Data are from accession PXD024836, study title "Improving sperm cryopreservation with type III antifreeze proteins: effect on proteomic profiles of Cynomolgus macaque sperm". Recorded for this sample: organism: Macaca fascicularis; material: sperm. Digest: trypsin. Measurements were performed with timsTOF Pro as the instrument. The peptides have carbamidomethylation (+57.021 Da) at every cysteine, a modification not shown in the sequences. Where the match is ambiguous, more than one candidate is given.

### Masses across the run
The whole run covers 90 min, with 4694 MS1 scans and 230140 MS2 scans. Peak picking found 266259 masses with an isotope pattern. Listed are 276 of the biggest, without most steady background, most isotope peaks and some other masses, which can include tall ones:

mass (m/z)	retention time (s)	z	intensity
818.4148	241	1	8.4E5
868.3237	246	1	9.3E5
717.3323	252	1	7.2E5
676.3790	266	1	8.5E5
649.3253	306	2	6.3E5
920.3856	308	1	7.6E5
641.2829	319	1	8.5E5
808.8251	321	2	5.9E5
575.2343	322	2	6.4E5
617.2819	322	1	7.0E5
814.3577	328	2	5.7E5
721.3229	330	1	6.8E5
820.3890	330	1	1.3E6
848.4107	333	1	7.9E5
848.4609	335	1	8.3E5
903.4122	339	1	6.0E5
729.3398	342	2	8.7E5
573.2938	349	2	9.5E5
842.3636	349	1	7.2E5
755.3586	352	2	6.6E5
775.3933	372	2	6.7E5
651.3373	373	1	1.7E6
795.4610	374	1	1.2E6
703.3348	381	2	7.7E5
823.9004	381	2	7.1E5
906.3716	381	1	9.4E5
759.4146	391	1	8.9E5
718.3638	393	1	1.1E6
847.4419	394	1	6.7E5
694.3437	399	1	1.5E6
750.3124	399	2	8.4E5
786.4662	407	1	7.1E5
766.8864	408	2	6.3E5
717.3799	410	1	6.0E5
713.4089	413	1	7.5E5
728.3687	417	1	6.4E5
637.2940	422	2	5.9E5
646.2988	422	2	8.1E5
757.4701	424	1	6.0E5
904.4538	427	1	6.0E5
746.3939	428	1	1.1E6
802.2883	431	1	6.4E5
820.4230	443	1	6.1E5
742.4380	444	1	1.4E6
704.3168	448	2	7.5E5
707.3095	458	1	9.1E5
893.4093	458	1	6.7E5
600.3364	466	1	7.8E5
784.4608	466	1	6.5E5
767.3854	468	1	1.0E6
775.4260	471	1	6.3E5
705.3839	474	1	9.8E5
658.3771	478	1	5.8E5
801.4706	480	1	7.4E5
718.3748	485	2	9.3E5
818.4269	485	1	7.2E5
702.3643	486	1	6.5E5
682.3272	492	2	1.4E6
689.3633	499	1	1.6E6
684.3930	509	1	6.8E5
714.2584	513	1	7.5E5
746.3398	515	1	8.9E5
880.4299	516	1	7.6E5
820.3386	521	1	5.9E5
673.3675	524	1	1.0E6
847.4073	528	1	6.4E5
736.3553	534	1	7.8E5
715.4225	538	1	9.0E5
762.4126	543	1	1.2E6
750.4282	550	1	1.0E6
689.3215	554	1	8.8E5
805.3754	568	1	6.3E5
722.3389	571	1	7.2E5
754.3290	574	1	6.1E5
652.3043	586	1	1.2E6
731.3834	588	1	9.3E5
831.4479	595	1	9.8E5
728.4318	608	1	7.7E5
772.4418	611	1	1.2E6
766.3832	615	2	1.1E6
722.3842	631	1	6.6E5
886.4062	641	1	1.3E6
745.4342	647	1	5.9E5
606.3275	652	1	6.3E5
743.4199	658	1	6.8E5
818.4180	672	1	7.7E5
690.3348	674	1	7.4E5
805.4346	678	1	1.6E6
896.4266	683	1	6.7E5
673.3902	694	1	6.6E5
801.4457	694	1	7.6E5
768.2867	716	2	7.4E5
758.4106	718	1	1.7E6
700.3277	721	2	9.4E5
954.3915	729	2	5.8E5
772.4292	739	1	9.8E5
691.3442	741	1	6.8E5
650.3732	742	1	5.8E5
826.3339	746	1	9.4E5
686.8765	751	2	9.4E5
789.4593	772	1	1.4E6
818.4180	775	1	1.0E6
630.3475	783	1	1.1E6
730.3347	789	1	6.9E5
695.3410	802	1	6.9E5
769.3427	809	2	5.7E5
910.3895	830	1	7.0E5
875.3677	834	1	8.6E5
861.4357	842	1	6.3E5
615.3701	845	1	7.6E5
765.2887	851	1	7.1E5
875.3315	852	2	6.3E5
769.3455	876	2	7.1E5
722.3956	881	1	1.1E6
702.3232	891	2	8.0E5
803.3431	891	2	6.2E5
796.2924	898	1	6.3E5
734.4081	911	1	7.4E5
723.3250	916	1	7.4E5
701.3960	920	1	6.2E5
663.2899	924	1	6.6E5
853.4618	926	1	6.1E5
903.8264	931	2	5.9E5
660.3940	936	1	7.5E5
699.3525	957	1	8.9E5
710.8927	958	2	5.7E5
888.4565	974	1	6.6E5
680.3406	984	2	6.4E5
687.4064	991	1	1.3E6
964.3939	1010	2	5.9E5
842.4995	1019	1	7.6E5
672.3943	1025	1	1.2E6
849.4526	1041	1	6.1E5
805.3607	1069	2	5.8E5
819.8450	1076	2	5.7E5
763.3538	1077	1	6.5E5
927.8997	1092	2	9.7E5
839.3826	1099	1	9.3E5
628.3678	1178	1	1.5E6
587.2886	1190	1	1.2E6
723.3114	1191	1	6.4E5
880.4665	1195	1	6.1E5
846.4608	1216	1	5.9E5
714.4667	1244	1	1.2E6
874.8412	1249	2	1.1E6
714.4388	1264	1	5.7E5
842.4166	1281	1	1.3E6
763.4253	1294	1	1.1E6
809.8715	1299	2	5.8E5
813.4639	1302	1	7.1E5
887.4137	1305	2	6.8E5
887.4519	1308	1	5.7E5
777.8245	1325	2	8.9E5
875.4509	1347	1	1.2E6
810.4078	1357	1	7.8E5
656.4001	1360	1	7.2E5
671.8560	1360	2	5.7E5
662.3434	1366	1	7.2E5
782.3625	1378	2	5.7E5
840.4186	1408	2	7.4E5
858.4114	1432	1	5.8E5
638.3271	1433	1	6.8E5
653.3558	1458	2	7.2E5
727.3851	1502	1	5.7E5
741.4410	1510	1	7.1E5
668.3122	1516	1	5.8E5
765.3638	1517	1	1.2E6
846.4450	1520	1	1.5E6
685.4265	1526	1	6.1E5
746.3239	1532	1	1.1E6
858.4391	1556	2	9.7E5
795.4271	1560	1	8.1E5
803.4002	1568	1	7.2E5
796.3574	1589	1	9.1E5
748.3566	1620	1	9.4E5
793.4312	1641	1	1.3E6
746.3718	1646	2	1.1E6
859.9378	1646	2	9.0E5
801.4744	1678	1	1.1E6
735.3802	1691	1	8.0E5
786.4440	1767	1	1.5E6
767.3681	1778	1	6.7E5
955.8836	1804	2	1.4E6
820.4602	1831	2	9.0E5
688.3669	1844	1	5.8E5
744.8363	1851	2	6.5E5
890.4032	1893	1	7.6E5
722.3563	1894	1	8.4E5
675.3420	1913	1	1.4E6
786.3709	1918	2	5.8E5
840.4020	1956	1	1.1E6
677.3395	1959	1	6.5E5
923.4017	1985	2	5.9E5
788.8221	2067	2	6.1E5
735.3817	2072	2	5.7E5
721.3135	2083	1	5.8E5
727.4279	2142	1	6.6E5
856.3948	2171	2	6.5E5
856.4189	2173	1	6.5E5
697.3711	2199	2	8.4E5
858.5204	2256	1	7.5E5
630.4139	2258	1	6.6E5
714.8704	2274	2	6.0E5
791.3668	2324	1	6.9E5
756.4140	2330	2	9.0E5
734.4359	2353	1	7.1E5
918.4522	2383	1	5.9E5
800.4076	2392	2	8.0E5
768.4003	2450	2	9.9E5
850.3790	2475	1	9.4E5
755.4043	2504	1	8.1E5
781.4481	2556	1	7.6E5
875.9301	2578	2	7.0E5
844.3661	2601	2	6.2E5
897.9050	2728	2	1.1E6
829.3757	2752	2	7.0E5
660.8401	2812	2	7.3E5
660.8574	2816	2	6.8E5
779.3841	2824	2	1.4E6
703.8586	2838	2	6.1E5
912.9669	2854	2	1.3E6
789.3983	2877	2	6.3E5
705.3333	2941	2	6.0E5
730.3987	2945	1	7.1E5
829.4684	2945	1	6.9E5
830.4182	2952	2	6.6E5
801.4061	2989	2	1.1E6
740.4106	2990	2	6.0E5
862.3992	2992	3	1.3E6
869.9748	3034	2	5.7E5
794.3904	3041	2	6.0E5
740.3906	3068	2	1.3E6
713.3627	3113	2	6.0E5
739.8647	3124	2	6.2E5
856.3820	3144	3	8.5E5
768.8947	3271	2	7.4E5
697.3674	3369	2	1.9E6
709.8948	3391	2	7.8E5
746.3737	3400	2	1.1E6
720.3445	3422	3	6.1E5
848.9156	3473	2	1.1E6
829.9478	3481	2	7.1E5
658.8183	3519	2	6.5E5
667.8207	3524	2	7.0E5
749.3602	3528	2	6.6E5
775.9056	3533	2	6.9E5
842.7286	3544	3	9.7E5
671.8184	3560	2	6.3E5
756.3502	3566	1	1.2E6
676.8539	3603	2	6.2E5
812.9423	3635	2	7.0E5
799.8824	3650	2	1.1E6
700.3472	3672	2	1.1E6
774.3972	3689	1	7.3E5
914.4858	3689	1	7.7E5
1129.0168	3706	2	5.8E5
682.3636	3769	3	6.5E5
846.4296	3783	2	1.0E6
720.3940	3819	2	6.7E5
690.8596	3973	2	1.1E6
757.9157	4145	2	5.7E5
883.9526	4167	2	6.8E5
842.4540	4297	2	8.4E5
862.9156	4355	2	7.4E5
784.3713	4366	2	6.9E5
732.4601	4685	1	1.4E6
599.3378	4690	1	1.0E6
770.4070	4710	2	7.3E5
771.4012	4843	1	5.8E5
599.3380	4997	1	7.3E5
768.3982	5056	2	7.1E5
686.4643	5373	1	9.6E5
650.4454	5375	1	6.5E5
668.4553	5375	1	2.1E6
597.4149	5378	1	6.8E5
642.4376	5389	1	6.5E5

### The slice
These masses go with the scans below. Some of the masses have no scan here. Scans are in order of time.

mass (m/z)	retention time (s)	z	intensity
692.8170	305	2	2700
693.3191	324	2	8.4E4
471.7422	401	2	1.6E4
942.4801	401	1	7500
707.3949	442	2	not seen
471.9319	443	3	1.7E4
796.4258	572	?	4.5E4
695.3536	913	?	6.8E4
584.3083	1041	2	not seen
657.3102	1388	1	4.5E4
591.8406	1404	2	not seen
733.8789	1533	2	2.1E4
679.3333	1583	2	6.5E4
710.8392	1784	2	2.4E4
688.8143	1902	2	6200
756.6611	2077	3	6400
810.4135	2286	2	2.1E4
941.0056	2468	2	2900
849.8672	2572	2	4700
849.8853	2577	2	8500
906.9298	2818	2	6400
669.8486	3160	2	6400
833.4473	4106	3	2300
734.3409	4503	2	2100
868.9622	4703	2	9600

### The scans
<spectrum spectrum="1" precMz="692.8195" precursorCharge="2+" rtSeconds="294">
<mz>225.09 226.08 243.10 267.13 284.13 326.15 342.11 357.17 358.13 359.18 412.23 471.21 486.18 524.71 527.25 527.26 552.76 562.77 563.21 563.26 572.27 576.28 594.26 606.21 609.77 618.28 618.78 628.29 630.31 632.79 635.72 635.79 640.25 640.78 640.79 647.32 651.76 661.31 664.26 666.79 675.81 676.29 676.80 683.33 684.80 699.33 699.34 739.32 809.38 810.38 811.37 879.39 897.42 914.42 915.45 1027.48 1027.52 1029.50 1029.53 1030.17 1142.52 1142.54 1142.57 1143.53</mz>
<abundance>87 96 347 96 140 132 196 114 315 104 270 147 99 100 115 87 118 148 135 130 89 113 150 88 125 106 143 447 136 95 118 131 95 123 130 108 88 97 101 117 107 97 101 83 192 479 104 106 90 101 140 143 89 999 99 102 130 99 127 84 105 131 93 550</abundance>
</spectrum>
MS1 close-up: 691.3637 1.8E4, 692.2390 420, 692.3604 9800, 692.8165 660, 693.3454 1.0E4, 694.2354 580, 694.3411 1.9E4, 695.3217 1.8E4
Hits:
1. NQDLSQATDHQK 99%
Labelled peaks: 412.23 is y3 | 527.26 is y4 | 628.29 is y5 | 699.34 is y6 | 914.42 is y8 | 1027.52 is y9 | 1142.54 is y10 | 635.79 is y11^2 | 243.10 is b2 | 358.13 is b3 | 471.21 is b4 | 809.38 is y7-18 | 810.38 is y7-17 | 897.42 is y8-17 | 562.77 is y10-18^2 | 563.26 is y10-17^2 | 226.08 is b2-17 | 739.32 is b7-18 | 357.17 is internal-QDL

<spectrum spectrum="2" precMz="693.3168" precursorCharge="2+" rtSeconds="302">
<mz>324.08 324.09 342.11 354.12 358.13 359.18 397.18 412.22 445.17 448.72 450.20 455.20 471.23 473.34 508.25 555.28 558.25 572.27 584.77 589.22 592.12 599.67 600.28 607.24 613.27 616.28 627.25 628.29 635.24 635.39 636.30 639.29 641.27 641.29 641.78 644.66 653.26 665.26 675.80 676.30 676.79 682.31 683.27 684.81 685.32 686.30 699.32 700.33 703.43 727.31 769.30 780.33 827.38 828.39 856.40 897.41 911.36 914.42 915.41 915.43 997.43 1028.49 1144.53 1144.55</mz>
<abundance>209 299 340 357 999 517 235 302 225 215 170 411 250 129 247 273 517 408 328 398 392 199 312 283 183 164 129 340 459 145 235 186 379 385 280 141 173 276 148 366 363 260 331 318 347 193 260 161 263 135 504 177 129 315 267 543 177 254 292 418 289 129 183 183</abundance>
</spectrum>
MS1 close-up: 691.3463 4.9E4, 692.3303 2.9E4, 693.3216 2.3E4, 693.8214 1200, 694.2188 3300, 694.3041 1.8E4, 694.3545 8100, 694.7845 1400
Hits:
1. NQDLSQATDHQ(deam)K 45%
2. NQDLSQ(deam)ATDHQK 20%
The fragments leave the site open.
Labelled peaks (best match): 700.33 is y6 | 828.39 is y7 | 915.41 is y8 | 1028.49 is y9 | 572.27 is y10^2 | 636.30 is y11^2 | 471.23 is b4 | 558.25 is b5 | 686.30 is b6 | 682.31 is y6-18 | 897.41 is y8-18 | 684.81 is prec-17^2

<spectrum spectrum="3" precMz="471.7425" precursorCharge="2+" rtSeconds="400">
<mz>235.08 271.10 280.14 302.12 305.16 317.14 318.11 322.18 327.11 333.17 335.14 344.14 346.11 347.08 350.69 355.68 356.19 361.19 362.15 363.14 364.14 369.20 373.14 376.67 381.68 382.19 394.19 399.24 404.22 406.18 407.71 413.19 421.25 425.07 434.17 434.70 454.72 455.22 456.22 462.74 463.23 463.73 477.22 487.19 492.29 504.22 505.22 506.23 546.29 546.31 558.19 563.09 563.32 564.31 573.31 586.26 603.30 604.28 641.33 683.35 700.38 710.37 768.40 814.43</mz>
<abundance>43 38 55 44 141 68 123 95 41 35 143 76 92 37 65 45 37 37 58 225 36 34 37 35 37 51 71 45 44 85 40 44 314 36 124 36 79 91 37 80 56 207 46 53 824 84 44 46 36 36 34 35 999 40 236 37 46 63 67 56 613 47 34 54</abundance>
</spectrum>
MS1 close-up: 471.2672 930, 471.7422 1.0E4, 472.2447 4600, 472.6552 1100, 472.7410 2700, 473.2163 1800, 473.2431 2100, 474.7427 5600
Hits:
1. QNHAAVFR 99%
Labelled peaks: 322.18 is y2 | 421.25 is y3 | 492.29 is y4 | 563.32 is y5 | 700.38 is y6 | 350.69 is y6^2 | 814.43 is y7 | 407.71 is y7^2 | 305.16 is y2-17 | 404.22 is y3-17 | 546.31 is y5-17 | 683.35 is y6-17 | 362.15 is b3-18 | 363.14 is b3-17 | 434.17 is b4-17 | 504.22 is b5-18 | 505.22 is b5-17 | 603.30 is b6-18 | 604.28 is b6-17 | 462.74 is prec-18^2 | 463.23 is prec-17^2 | 280.14 is internal-HAA

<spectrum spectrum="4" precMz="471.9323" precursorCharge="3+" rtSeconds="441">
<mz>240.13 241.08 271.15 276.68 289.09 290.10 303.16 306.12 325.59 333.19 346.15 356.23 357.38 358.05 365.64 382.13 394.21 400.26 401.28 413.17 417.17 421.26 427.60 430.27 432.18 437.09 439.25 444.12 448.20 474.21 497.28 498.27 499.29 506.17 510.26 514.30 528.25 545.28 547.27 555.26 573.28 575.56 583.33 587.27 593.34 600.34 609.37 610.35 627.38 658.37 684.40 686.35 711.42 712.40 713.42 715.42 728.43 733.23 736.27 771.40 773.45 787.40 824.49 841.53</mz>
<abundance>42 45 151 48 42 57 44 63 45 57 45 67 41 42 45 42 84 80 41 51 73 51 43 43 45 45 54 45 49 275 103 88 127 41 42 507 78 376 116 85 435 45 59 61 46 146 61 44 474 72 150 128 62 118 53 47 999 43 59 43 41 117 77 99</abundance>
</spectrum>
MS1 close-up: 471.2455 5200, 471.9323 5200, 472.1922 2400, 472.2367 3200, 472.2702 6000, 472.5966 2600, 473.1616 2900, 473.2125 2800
Hits:
1. KGCAGVITLNRPK 99%
Labelled peaks: 400.26 is y3 | 514.30 is y4 | 627.38 is y5 | 728.43 is y6 | 841.53 is y7 | 421.26 is y7^2 | 346.15 is b3 | 474.21 is b5 | 573.28 is b6 | 686.35 is b7 | 787.40 is b8 | 394.21 is b8^2 | 497.28 is y4-17 | 610.35 is y5-17 | 711.42 is y6-17 | 824.49 is y7-17 | 555.26 is b6-18 | 545.28 is a6 | 271.15 is internal-NR

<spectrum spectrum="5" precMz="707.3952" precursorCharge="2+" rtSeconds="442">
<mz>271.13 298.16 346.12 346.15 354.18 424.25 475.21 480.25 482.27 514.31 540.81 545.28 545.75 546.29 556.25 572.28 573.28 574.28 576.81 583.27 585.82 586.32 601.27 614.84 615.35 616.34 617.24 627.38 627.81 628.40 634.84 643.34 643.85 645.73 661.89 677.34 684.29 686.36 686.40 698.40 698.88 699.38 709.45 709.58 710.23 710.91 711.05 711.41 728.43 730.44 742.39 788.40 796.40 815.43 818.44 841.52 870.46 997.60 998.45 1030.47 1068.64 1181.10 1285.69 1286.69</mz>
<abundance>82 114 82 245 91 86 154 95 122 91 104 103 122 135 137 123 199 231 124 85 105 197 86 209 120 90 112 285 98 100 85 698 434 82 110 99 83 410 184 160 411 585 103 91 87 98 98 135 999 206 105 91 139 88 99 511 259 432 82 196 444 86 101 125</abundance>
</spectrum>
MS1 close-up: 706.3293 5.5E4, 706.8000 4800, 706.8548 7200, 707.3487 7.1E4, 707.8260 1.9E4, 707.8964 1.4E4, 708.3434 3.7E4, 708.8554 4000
The same neutral mass as scan 4, at another charge and at about the same time. Shared peaks include scan 4's b3, b6, b7, y4, y5, y6 and y7.
Hits:
1. KGCAGVITLNRPK 99%
Labelled peaks: 514.31 is y4 | 627.38 is y5 | 728.43 is y6 | 841.52 is y7 | 997.60 is y9 | 1068.64 is y10 | 614.84 is y11^2 | 1285.69 is y12 | 643.34 is y12^2 | 346.15 is b3 | 573.28 is b6 | 686.36 is b7 | 585.82 is b11^2 | 711.41 is y6-17 | 634.84 is y12-17^2 | 556.25 is b6-17 | 576.81 is b11-18^2 | 545.28 is a6 | 698.40 is prec-18^2 | 698.88 is prec-17^2 | 699.38 is prec-17^2 isotope | 1286.69 is y12 isotope

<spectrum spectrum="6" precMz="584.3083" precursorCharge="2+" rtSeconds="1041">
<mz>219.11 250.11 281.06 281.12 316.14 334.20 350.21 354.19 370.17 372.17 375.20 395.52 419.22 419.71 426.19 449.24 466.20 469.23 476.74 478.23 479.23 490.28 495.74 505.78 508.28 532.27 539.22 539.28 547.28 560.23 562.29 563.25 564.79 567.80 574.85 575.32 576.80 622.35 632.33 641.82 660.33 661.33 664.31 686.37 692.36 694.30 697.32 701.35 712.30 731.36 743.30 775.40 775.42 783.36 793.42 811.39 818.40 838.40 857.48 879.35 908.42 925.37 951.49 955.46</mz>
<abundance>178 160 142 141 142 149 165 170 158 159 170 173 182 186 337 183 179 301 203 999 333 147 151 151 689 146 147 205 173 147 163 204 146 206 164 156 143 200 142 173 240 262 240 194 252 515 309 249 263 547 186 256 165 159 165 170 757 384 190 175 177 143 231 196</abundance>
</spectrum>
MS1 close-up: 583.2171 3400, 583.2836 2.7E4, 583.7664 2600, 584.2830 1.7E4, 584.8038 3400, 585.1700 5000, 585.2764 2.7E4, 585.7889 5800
Hits:
1. LVHSAPSTMPK 98%
Labelled peaks: 375.20 is y3 | 660.33 is y6 | 731.36 is y7 | 818.40 is y8 | 955.46 is y9 | 478.23 is y9^2 | 350.21 is b3 | 508.28 is b5 | 692.36 is b7 | 793.42 is b8 | 469.23 is y9-18^2 | 490.28 is b5-18 | 775.42 is b8-18 | 575.32 is prec-18^2

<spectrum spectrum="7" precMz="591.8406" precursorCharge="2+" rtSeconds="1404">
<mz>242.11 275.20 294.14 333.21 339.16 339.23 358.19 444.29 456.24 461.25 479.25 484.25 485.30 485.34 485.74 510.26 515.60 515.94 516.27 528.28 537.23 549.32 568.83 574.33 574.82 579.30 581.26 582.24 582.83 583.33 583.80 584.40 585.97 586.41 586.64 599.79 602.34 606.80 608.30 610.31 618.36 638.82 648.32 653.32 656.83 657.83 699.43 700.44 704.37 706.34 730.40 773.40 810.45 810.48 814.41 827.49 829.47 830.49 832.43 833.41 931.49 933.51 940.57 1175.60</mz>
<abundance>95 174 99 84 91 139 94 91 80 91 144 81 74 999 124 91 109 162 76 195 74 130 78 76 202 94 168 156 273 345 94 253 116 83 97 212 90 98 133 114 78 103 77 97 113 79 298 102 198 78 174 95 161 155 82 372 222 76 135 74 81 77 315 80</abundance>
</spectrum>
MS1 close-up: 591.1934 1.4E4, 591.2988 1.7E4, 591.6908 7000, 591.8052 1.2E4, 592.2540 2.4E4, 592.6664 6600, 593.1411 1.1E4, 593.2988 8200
Hits:
1. QNIQDVPLKK 99%
Labelled peaks: 275.20 is y2 | 485.34 is y4 | 584.40 is y5 | 699.43 is y6 | 827.49 is y7 | 940.57 is y8 | 484.25 is b4 | 810.45 is y7-17 | 339.16 is b3-17 | 581.26 is b5-18 | 582.24 is b5-17 | 582.83 is prec-18^2 | 583.33 is prec-17^2 | 339.23 is internal-PLK | 456.24 is internal-IQDV

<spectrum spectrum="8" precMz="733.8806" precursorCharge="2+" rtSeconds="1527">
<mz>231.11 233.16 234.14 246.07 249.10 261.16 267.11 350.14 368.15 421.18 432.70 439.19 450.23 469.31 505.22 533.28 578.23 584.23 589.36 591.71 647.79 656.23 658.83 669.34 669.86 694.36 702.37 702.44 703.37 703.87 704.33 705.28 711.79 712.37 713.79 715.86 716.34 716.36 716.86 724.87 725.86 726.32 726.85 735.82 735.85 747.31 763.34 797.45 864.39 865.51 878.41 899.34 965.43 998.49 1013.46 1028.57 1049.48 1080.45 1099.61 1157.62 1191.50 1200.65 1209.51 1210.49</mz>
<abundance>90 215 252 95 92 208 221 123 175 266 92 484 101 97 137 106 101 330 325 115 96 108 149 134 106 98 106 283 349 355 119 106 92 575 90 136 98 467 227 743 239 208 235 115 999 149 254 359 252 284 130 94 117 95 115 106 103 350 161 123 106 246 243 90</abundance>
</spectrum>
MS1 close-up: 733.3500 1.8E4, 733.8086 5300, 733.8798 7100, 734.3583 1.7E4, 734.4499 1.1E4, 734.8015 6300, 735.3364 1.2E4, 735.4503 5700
Hits:
1. EHTAYYIK(carb)ALSK 90%
Labelled peaks: 234.14 is y2 | 589.36 is y5 | 702.44 is y6 | 865.51 is y7 | 1028.57 is y8 | 1099.61 is y9 | 1200.65 is y10 | 267.11 is b2 | 368.15 is b3 | 439.19 is b4 | 878.41 is b7 | 1049.48 is b8 | 249.10 is b2-18 | 350.14 is b3-18 | 421.18 is b4-18 | 584.23 is b5-18 | 747.31 is b6-18 | 724.87 is prec-18^2 | 469.31 is internal-IK(carb)AL

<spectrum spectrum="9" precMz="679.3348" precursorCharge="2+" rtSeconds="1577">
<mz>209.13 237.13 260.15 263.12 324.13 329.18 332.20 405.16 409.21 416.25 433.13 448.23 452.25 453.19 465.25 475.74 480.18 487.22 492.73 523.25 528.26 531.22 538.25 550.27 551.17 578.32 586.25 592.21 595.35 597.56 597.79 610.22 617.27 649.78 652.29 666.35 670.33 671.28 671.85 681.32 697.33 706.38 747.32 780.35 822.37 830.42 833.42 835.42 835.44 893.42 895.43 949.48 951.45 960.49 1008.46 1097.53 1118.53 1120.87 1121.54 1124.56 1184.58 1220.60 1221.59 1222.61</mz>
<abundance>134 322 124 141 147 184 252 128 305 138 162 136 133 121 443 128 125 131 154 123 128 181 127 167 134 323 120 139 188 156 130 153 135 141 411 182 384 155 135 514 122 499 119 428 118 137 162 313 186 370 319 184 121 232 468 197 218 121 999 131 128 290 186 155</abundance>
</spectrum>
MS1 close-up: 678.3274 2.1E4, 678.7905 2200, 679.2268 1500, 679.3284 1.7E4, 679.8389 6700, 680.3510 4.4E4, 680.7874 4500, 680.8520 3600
Hits:
1. HVLDLQENFDK 99%
Labelled peaks: 409.21 is y3 | 523.25 is y4 | 652.29 is y5 | 780.35 is y6 | 893.42 is y7 | 1008.46 is y8 | 1121.54 is y9 | 1220.60 is y10 | 237.13 is b2 | 465.25 is b4 | 578.32 is b5 | 706.38 is b6 | 835.44 is b7 | 949.48 is b8 | 332.20 is b3-18 | 670.33 is prec-18^2

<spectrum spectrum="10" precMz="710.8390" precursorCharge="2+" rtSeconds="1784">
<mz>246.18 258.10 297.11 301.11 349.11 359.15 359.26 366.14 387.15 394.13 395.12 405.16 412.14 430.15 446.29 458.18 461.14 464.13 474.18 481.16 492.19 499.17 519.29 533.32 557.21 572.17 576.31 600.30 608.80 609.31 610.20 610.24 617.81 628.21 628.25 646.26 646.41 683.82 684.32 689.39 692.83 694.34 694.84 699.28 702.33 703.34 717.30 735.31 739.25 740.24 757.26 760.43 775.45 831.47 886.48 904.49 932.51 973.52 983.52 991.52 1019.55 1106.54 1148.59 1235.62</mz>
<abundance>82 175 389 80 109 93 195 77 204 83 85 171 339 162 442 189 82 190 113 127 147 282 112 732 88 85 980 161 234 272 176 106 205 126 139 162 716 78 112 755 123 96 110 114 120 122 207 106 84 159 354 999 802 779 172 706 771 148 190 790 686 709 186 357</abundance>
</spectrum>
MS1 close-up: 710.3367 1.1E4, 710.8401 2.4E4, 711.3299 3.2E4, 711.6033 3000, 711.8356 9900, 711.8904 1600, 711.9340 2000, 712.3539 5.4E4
Hits:
1. EGQDSEELSSLVK 99%
Labelled peaks: 246.18 is y2 | 359.26 is y3 | 446.29 is y4 | 533.32 is y5 | 646.41 is y6 | 775.45 is y7 | 904.49 is y8 | 991.52 is y9 | 1106.54 is y10 | 617.81 is y11^2 | 430.15 is b4 | 886.48 is y8-18 | 973.52 is y9-18 | 608.80 is y11-18^2 | 297.11 is b3-18 | 412.14 is b4-18 | 499.17 is b5-18 | 628.21 is b6-18 | 757.26 is b7-18 | 702.33 is prec-17^2 | 461.14 is internal-DSEE | 609.31 is y11-18^2 isotope

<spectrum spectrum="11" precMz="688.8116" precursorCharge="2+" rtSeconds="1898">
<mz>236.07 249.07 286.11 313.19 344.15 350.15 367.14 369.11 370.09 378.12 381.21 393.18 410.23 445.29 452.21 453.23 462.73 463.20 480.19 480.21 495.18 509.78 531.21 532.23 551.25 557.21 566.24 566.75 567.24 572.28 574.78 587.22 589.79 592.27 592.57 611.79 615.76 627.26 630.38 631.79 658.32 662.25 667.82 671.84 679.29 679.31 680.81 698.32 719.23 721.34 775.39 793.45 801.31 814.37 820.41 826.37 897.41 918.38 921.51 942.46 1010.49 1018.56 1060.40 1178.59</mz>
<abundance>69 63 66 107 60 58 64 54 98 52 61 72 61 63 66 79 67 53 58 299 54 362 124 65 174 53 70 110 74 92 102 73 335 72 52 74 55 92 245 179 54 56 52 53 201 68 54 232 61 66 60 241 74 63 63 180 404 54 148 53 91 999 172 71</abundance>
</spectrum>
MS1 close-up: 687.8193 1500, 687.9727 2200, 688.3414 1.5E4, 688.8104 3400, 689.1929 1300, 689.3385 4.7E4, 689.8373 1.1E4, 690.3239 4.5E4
Hits:
1. GGDHLAFSCDVAK 99%
Labelled peaks: 592.27 is y5 | 679.31 is y6 | 826.37 is y7 | 897.41 is y8 | 1010.49 is y9 | 631.79 is y11^2 | 367.14 is b4 | 480.21 is b5 | 551.25 is b6 | 698.32 is b7 | 393.18 is b8^2 | 1060.40 is b10 | 615.76 is b12^2

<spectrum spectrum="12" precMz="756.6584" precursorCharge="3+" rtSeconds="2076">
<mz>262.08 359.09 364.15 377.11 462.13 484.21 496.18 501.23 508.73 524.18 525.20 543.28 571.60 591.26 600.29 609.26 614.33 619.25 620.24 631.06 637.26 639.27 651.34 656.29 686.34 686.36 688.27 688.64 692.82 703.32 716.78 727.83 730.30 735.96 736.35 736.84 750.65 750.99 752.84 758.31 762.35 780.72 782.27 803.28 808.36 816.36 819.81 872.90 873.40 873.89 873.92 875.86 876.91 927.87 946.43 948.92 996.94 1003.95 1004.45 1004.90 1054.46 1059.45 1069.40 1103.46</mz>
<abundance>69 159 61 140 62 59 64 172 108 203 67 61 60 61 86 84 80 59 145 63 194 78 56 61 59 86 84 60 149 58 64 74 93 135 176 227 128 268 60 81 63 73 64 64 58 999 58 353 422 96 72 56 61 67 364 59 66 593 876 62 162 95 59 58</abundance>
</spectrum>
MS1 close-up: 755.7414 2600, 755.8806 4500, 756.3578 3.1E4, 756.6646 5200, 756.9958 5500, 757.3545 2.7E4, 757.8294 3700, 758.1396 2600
Hits:
1. CTDFLCSNADRDQAIYYR 90%
Labelled peaks: 614.33 is y4 | 600.29 is y9^2 | 692.82 is y11^2 | 736.35 is y12^2 | 816.36 is y13^2 | 872.90 is y14^2 | 946.43 is y15^2 | 1003.95 is y16^2 | 1054.46 is y17^2 | 262.08 is b2 | 377.11 is b3 | 524.18 is b4 | 637.26 is b5 | 1069.40 is b9 | 484.21 is y3-17 | 727.83 is y12-17^2 | 619.25 is b5-18 | 875.86 is b15-17^2 | 496.18 is a4 | 750.65 is prec-18^3 | 750.99 is prec-17^3 | 364.15 is internal-TDF | 736.84 is y12^2 isotope | 873.40 is y14^2 isotope | 1004.45 is y16^2 isotope

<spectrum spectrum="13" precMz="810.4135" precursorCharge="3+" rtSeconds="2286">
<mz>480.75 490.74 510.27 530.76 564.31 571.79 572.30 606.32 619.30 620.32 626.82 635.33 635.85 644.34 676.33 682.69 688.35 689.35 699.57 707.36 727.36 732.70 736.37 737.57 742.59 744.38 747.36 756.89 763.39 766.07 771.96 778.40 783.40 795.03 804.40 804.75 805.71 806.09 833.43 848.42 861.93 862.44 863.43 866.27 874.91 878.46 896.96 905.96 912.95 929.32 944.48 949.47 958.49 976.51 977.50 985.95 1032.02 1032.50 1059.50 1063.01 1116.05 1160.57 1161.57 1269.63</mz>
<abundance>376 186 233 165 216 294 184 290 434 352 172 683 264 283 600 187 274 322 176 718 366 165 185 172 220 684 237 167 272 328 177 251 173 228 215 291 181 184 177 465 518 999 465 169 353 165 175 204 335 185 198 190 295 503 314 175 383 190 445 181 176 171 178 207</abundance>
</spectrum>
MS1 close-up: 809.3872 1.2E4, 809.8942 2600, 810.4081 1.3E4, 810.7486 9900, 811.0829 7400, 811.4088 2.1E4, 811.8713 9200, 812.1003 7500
Hits: no confident match

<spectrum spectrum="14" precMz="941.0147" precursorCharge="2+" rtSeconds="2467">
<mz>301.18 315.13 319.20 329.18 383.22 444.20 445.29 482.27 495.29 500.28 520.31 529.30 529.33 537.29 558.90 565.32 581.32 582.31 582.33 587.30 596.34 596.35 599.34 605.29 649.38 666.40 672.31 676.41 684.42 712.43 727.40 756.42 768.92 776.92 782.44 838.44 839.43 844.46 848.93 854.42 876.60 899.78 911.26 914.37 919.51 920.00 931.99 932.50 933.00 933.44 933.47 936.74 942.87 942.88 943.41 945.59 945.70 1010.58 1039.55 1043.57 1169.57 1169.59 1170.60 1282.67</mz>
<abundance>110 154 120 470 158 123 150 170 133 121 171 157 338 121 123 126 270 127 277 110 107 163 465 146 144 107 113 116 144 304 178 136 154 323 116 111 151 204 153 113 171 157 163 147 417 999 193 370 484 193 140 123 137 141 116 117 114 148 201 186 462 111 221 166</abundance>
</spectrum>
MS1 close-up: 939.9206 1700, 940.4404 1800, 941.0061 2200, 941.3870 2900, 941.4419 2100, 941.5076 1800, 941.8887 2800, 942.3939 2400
Hits:
1. SAGIK(carb)VIMVTGDHPITAK 40%
Labelled peaks: 319.20 is y3 | 529.33 is y5 | 666.40 is y6 | 838.44 is y8 | 1169.59 is y11 | 1282.67 is y12 | 776.92 is y14^2 | 329.18 is b4 | 500.28 is b5 | 599.34 is b6 | 712.43 is b7 | 1043.57 is b10 | 301.18 is y3-18 | 649.38 is y6-17 | 482.27 is b5-18 | 581.32 is b6-18 | 582.33 is b6-17 | 931.99 is prec-18^2 | 932.50 is prec-17^2 | 933.00 is prec-17^2 isotope

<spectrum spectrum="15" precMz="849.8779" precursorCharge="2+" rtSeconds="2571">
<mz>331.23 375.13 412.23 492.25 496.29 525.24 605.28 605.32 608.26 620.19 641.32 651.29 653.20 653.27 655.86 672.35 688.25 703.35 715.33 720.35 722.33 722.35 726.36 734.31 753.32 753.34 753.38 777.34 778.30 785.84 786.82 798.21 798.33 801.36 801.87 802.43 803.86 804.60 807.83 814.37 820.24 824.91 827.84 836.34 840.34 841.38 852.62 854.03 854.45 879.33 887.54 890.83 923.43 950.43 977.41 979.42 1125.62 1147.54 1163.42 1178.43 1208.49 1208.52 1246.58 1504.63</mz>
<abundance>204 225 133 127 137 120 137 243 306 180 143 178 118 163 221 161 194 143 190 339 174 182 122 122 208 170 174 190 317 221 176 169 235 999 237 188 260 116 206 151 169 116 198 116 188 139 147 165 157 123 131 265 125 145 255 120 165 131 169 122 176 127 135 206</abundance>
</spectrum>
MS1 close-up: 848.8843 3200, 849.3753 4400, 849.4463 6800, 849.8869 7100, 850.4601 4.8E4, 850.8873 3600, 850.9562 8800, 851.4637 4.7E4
Hits:
1. PPPEALDCPACCLAK 99%
Labelled peaks: 651.29 is y5 | 722.33 is y6 | 979.42 is y8 | 801.36 is y14^2 | 492.25 is b5 | 605.32 is b6 | 720.35 is b7 | 1208.49 is b11 | 841.38 is prec-17^2

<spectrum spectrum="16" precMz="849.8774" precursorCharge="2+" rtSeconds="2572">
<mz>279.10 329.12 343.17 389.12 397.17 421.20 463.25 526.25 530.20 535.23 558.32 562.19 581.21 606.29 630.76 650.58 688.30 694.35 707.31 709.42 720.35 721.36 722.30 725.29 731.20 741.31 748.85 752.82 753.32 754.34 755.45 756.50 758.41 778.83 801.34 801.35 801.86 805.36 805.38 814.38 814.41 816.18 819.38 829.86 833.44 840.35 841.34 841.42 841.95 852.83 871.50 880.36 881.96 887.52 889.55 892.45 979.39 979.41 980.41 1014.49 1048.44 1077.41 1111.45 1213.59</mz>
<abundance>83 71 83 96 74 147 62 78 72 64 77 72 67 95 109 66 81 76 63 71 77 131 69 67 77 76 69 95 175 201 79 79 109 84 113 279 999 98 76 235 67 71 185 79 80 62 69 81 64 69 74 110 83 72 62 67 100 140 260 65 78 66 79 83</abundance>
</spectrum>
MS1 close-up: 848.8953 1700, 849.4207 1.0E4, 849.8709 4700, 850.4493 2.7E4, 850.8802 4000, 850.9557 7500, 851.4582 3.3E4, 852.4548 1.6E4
Same precursor as scan 15 and at about the same time. Shared peaks include that scan's b7, y8 and y14^2.
Hits:
1. PPPEALDCPACCLAK 90%
Labelled peaks: 819.38 is y7 | 979.41 is y8 | 801.35 is y14^2 | 421.20 is b4 | 720.35 is b7 | 1077.41 is y9-17

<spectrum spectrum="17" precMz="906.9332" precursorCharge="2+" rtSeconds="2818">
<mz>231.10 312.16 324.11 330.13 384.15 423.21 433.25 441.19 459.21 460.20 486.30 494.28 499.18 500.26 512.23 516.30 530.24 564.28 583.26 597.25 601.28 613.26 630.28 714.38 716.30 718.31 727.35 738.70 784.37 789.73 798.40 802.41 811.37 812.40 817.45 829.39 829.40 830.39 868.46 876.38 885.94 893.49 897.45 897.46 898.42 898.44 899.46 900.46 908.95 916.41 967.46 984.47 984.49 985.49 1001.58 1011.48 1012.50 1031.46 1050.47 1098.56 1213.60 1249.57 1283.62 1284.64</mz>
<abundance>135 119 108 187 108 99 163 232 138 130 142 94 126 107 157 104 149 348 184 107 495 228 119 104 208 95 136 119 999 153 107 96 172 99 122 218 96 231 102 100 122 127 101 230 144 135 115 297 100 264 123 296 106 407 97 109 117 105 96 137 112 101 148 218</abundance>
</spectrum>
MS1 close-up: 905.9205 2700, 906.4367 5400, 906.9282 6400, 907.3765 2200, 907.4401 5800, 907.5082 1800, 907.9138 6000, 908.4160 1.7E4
Hits:
1. TVEEAADLSLGYMK(carb)SR 85%
Labelled peaks: 433.25 is y3 | 564.28 is y4 | 727.35 is y5 | 784.37 is y6 | 897.46 is y7 | 984.49 is y8 | 1283.62 is y11 | 459.21 is b4 | 530.24 is b5 | 601.28 is b6 | 716.30 is b7 | 829.39 is b8 | 916.41 is b9 | 1249.57 is b12 | 967.46 is y8-17 | 312.16 is b3-18 | 441.19 is b4-18 | 512.23 is b5-18 | 583.26 is b6-18 | 811.37 is b8-18 | 1011.48 is b10-18 | 898.42 is prec-17^2 | 830.39 is b8 isotope

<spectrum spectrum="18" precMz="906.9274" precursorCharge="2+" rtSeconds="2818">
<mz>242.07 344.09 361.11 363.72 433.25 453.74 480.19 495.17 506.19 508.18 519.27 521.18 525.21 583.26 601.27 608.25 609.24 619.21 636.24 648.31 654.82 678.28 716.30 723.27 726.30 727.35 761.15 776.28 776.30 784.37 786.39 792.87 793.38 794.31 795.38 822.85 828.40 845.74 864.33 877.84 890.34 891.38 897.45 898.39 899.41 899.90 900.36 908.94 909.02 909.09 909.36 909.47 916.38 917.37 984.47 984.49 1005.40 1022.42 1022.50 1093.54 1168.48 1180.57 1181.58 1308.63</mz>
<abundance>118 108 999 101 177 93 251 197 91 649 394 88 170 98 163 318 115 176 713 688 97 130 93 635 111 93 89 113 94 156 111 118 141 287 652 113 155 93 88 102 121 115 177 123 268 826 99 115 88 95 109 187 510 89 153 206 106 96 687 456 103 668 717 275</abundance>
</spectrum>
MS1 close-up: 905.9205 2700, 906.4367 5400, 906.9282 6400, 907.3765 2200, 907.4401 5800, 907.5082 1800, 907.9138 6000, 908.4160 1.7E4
Hits:
1. TVEEAADLSLGYMK(carb)SR 40%
Labelled peaks: 433.25 is y3 | 727.35 is y5 | 784.37 is y6 | 897.45 is y7 | 984.49 is y8 | 716.30 is b7 | 583.26 is b6-18

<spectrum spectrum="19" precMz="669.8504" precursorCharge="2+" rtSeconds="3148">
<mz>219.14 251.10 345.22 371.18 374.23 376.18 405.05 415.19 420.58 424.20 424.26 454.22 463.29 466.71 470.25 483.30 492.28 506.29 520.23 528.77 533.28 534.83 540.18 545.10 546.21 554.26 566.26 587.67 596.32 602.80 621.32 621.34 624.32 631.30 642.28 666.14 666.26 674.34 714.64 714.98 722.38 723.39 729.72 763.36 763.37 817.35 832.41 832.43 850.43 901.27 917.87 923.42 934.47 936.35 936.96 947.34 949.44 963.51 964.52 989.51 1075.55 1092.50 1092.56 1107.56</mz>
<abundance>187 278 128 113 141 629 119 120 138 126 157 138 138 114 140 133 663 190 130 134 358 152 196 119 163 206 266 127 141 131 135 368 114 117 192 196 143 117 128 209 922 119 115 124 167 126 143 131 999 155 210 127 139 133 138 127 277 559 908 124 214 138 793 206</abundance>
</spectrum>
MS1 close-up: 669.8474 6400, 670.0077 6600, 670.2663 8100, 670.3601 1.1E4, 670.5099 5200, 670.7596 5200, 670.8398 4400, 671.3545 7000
Hits:
1. FVELQTEFGLR 99%
Labelled peaks: 345.22 is y3 | 492.28 is y4 | 621.34 is y5 | 722.38 is y6 | 850.43 is y7 | 963.51 is y8 | 1092.56 is y9 | 596.32 is y10^2 | 376.18 is b3 | 832.43 is y7-18 | 1075.55 is y9-17 | 219.14 is a2

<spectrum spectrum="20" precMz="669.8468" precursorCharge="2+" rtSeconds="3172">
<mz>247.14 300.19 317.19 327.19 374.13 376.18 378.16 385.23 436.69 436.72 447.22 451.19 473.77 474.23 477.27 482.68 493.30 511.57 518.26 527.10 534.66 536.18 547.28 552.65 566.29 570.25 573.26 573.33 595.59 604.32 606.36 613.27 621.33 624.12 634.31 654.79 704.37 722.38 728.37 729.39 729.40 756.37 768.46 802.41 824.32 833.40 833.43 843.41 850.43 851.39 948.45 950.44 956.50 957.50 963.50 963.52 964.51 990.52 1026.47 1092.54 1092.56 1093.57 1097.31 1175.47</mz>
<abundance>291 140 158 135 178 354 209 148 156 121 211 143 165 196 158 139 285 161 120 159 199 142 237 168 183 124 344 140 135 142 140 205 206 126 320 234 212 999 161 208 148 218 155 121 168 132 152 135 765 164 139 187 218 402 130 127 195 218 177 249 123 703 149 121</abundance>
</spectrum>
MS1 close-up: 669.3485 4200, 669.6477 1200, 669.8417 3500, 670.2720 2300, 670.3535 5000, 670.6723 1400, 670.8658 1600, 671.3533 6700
Same precursor as scan 19 and at about the same time. Shared peaks include that scan's b3, y5, y6, y7, y8 and y9.
Hits:
1. FVELQTEFGLR 99%
Labelled peaks: 621.33 is y5 | 722.38 is y6 | 850.43 is y7 | 963.52 is y8 | 1092.56 is y9 | 247.14 is b2 | 376.18 is b3 | 704.37 is y6-18 | 833.40 is y7-17 | 378.16 is internal-TEF

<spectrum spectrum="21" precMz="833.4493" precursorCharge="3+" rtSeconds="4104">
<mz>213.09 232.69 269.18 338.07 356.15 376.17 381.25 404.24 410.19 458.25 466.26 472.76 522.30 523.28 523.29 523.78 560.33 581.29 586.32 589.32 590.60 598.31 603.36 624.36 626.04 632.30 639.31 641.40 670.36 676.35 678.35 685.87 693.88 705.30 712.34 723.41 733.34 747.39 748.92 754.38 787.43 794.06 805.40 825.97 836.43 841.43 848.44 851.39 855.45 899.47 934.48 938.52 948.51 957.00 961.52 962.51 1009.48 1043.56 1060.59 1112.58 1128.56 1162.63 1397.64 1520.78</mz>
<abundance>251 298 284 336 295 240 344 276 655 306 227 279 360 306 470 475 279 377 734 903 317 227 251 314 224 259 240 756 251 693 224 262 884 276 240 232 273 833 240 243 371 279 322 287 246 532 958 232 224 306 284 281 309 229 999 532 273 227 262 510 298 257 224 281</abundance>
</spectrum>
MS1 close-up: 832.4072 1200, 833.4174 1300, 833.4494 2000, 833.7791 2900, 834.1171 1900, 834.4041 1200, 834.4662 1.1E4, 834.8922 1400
Hits:
1. FLDPLPASGITPGATVLTASGQTVGK 90%
Labelled peaks: 404.24 is y4 | 589.32 is y6 | 676.35 is y7 | 747.39 is y8 | 848.44 is y9 | 961.52 is y10 | 1060.59 is y11 | 693.88 is y15^2 | 957.00 is y21^2 | 586.32 is b5 | 841.43 is b8 | 1112.58 is b11 | 1043.56 is y11-17 | 899.47 is y20-18^2 | 948.51 is y21-17^2 | 466.26 is internal-PLPAS | 523.28 is internal-PLPASG

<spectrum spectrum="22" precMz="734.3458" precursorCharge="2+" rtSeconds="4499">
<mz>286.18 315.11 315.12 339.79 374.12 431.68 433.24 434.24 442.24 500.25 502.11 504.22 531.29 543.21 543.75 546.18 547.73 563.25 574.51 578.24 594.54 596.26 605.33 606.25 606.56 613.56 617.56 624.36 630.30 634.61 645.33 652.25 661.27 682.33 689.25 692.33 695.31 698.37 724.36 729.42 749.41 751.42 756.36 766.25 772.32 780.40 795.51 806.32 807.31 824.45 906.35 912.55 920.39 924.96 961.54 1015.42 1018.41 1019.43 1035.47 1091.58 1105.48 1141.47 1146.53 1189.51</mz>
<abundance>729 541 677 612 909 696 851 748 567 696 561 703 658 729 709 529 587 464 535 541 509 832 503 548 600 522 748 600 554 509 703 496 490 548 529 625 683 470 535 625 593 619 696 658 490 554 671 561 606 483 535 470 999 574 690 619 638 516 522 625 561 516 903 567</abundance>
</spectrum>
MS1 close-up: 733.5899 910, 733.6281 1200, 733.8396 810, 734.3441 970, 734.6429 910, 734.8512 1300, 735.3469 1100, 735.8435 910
Hits:
1. GVLNFGGETCPGLF 45%
Labelled peaks: 433.24 is y4 | 531.29 is b5 | 645.33 is b7 | 1035.47 is b10 | 1189.51 is b12 | 756.36 is b8-18 | 1018.41 is b10-17

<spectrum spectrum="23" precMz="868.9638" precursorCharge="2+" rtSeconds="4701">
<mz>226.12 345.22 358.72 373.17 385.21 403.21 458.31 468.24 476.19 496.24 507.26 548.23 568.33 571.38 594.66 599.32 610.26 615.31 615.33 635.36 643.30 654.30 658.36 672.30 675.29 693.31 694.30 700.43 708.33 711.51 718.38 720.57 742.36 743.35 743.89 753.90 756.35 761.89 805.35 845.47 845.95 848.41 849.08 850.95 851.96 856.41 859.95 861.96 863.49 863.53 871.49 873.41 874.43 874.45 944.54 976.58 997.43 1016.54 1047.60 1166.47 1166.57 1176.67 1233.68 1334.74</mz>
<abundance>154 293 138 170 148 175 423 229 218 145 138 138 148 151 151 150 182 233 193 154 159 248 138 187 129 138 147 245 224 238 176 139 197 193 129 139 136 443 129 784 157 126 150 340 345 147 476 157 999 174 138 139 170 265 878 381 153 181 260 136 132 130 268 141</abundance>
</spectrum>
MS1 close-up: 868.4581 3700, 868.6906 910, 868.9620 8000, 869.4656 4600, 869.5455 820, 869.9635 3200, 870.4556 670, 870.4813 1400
Hits:
1. TLSTTGEALYEILGLR 99%
Labelled peaks: 345.22 is y3 | 458.31 is y4 | 571.38 is y5 | 700.43 is y6 | 863.49 is y7 | 976.58 is y8 | 1047.60 is y9 | 1176.67 is y10 | 1233.68 is y11 | 1334.74 is y12 | 718.38 is y13^2 | 761.89 is y14^2 | 403.21 is b4 | 874.45 is b9 | 1166.57 is b11 | 845.47 is y7-18 | 385.21 is b4-18 | 743.35 is b8-18 | 859.95 is prec-18^2

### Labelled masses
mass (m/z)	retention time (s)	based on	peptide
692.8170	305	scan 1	NQDLSQATDHQK
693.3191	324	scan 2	NQDLSQATDHQ(deam)K (only a guess)
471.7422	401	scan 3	QNHAAVFR
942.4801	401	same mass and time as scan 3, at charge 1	QNHAAVFR
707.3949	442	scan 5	KGCAGVITLNRPK
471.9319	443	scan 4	KGCAGVITLNRPK
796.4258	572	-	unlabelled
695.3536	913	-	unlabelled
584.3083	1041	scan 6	LVHSAPSTMPK
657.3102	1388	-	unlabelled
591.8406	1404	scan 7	QNIQDVPLKK
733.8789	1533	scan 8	EHTAYYIK(carb)ALSK
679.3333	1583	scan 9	HVLDLQENFDK
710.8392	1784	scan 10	EGQDSEELSSLVK
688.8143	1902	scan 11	GGDHLAFSCDVAK
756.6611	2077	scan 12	CTDFLCSNADRDQAIYYR
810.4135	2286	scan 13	unlabelled
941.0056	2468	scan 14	SAGIK(carb)VIMVTGDHPITAK (only a guess)
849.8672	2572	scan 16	PPPEALDCPACCLAK
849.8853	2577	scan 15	PPPEALDCPACCLAK
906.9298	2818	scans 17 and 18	TVEEAADLSLGYMK(carb)SR
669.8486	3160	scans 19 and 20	FVELQTEFGLR
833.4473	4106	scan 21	FLDPLPASGITPGATVLTASGQTVGK
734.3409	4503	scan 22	GVLNFGGETCPGLF (only a guess)
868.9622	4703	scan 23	TLSTTGEALYEILGLR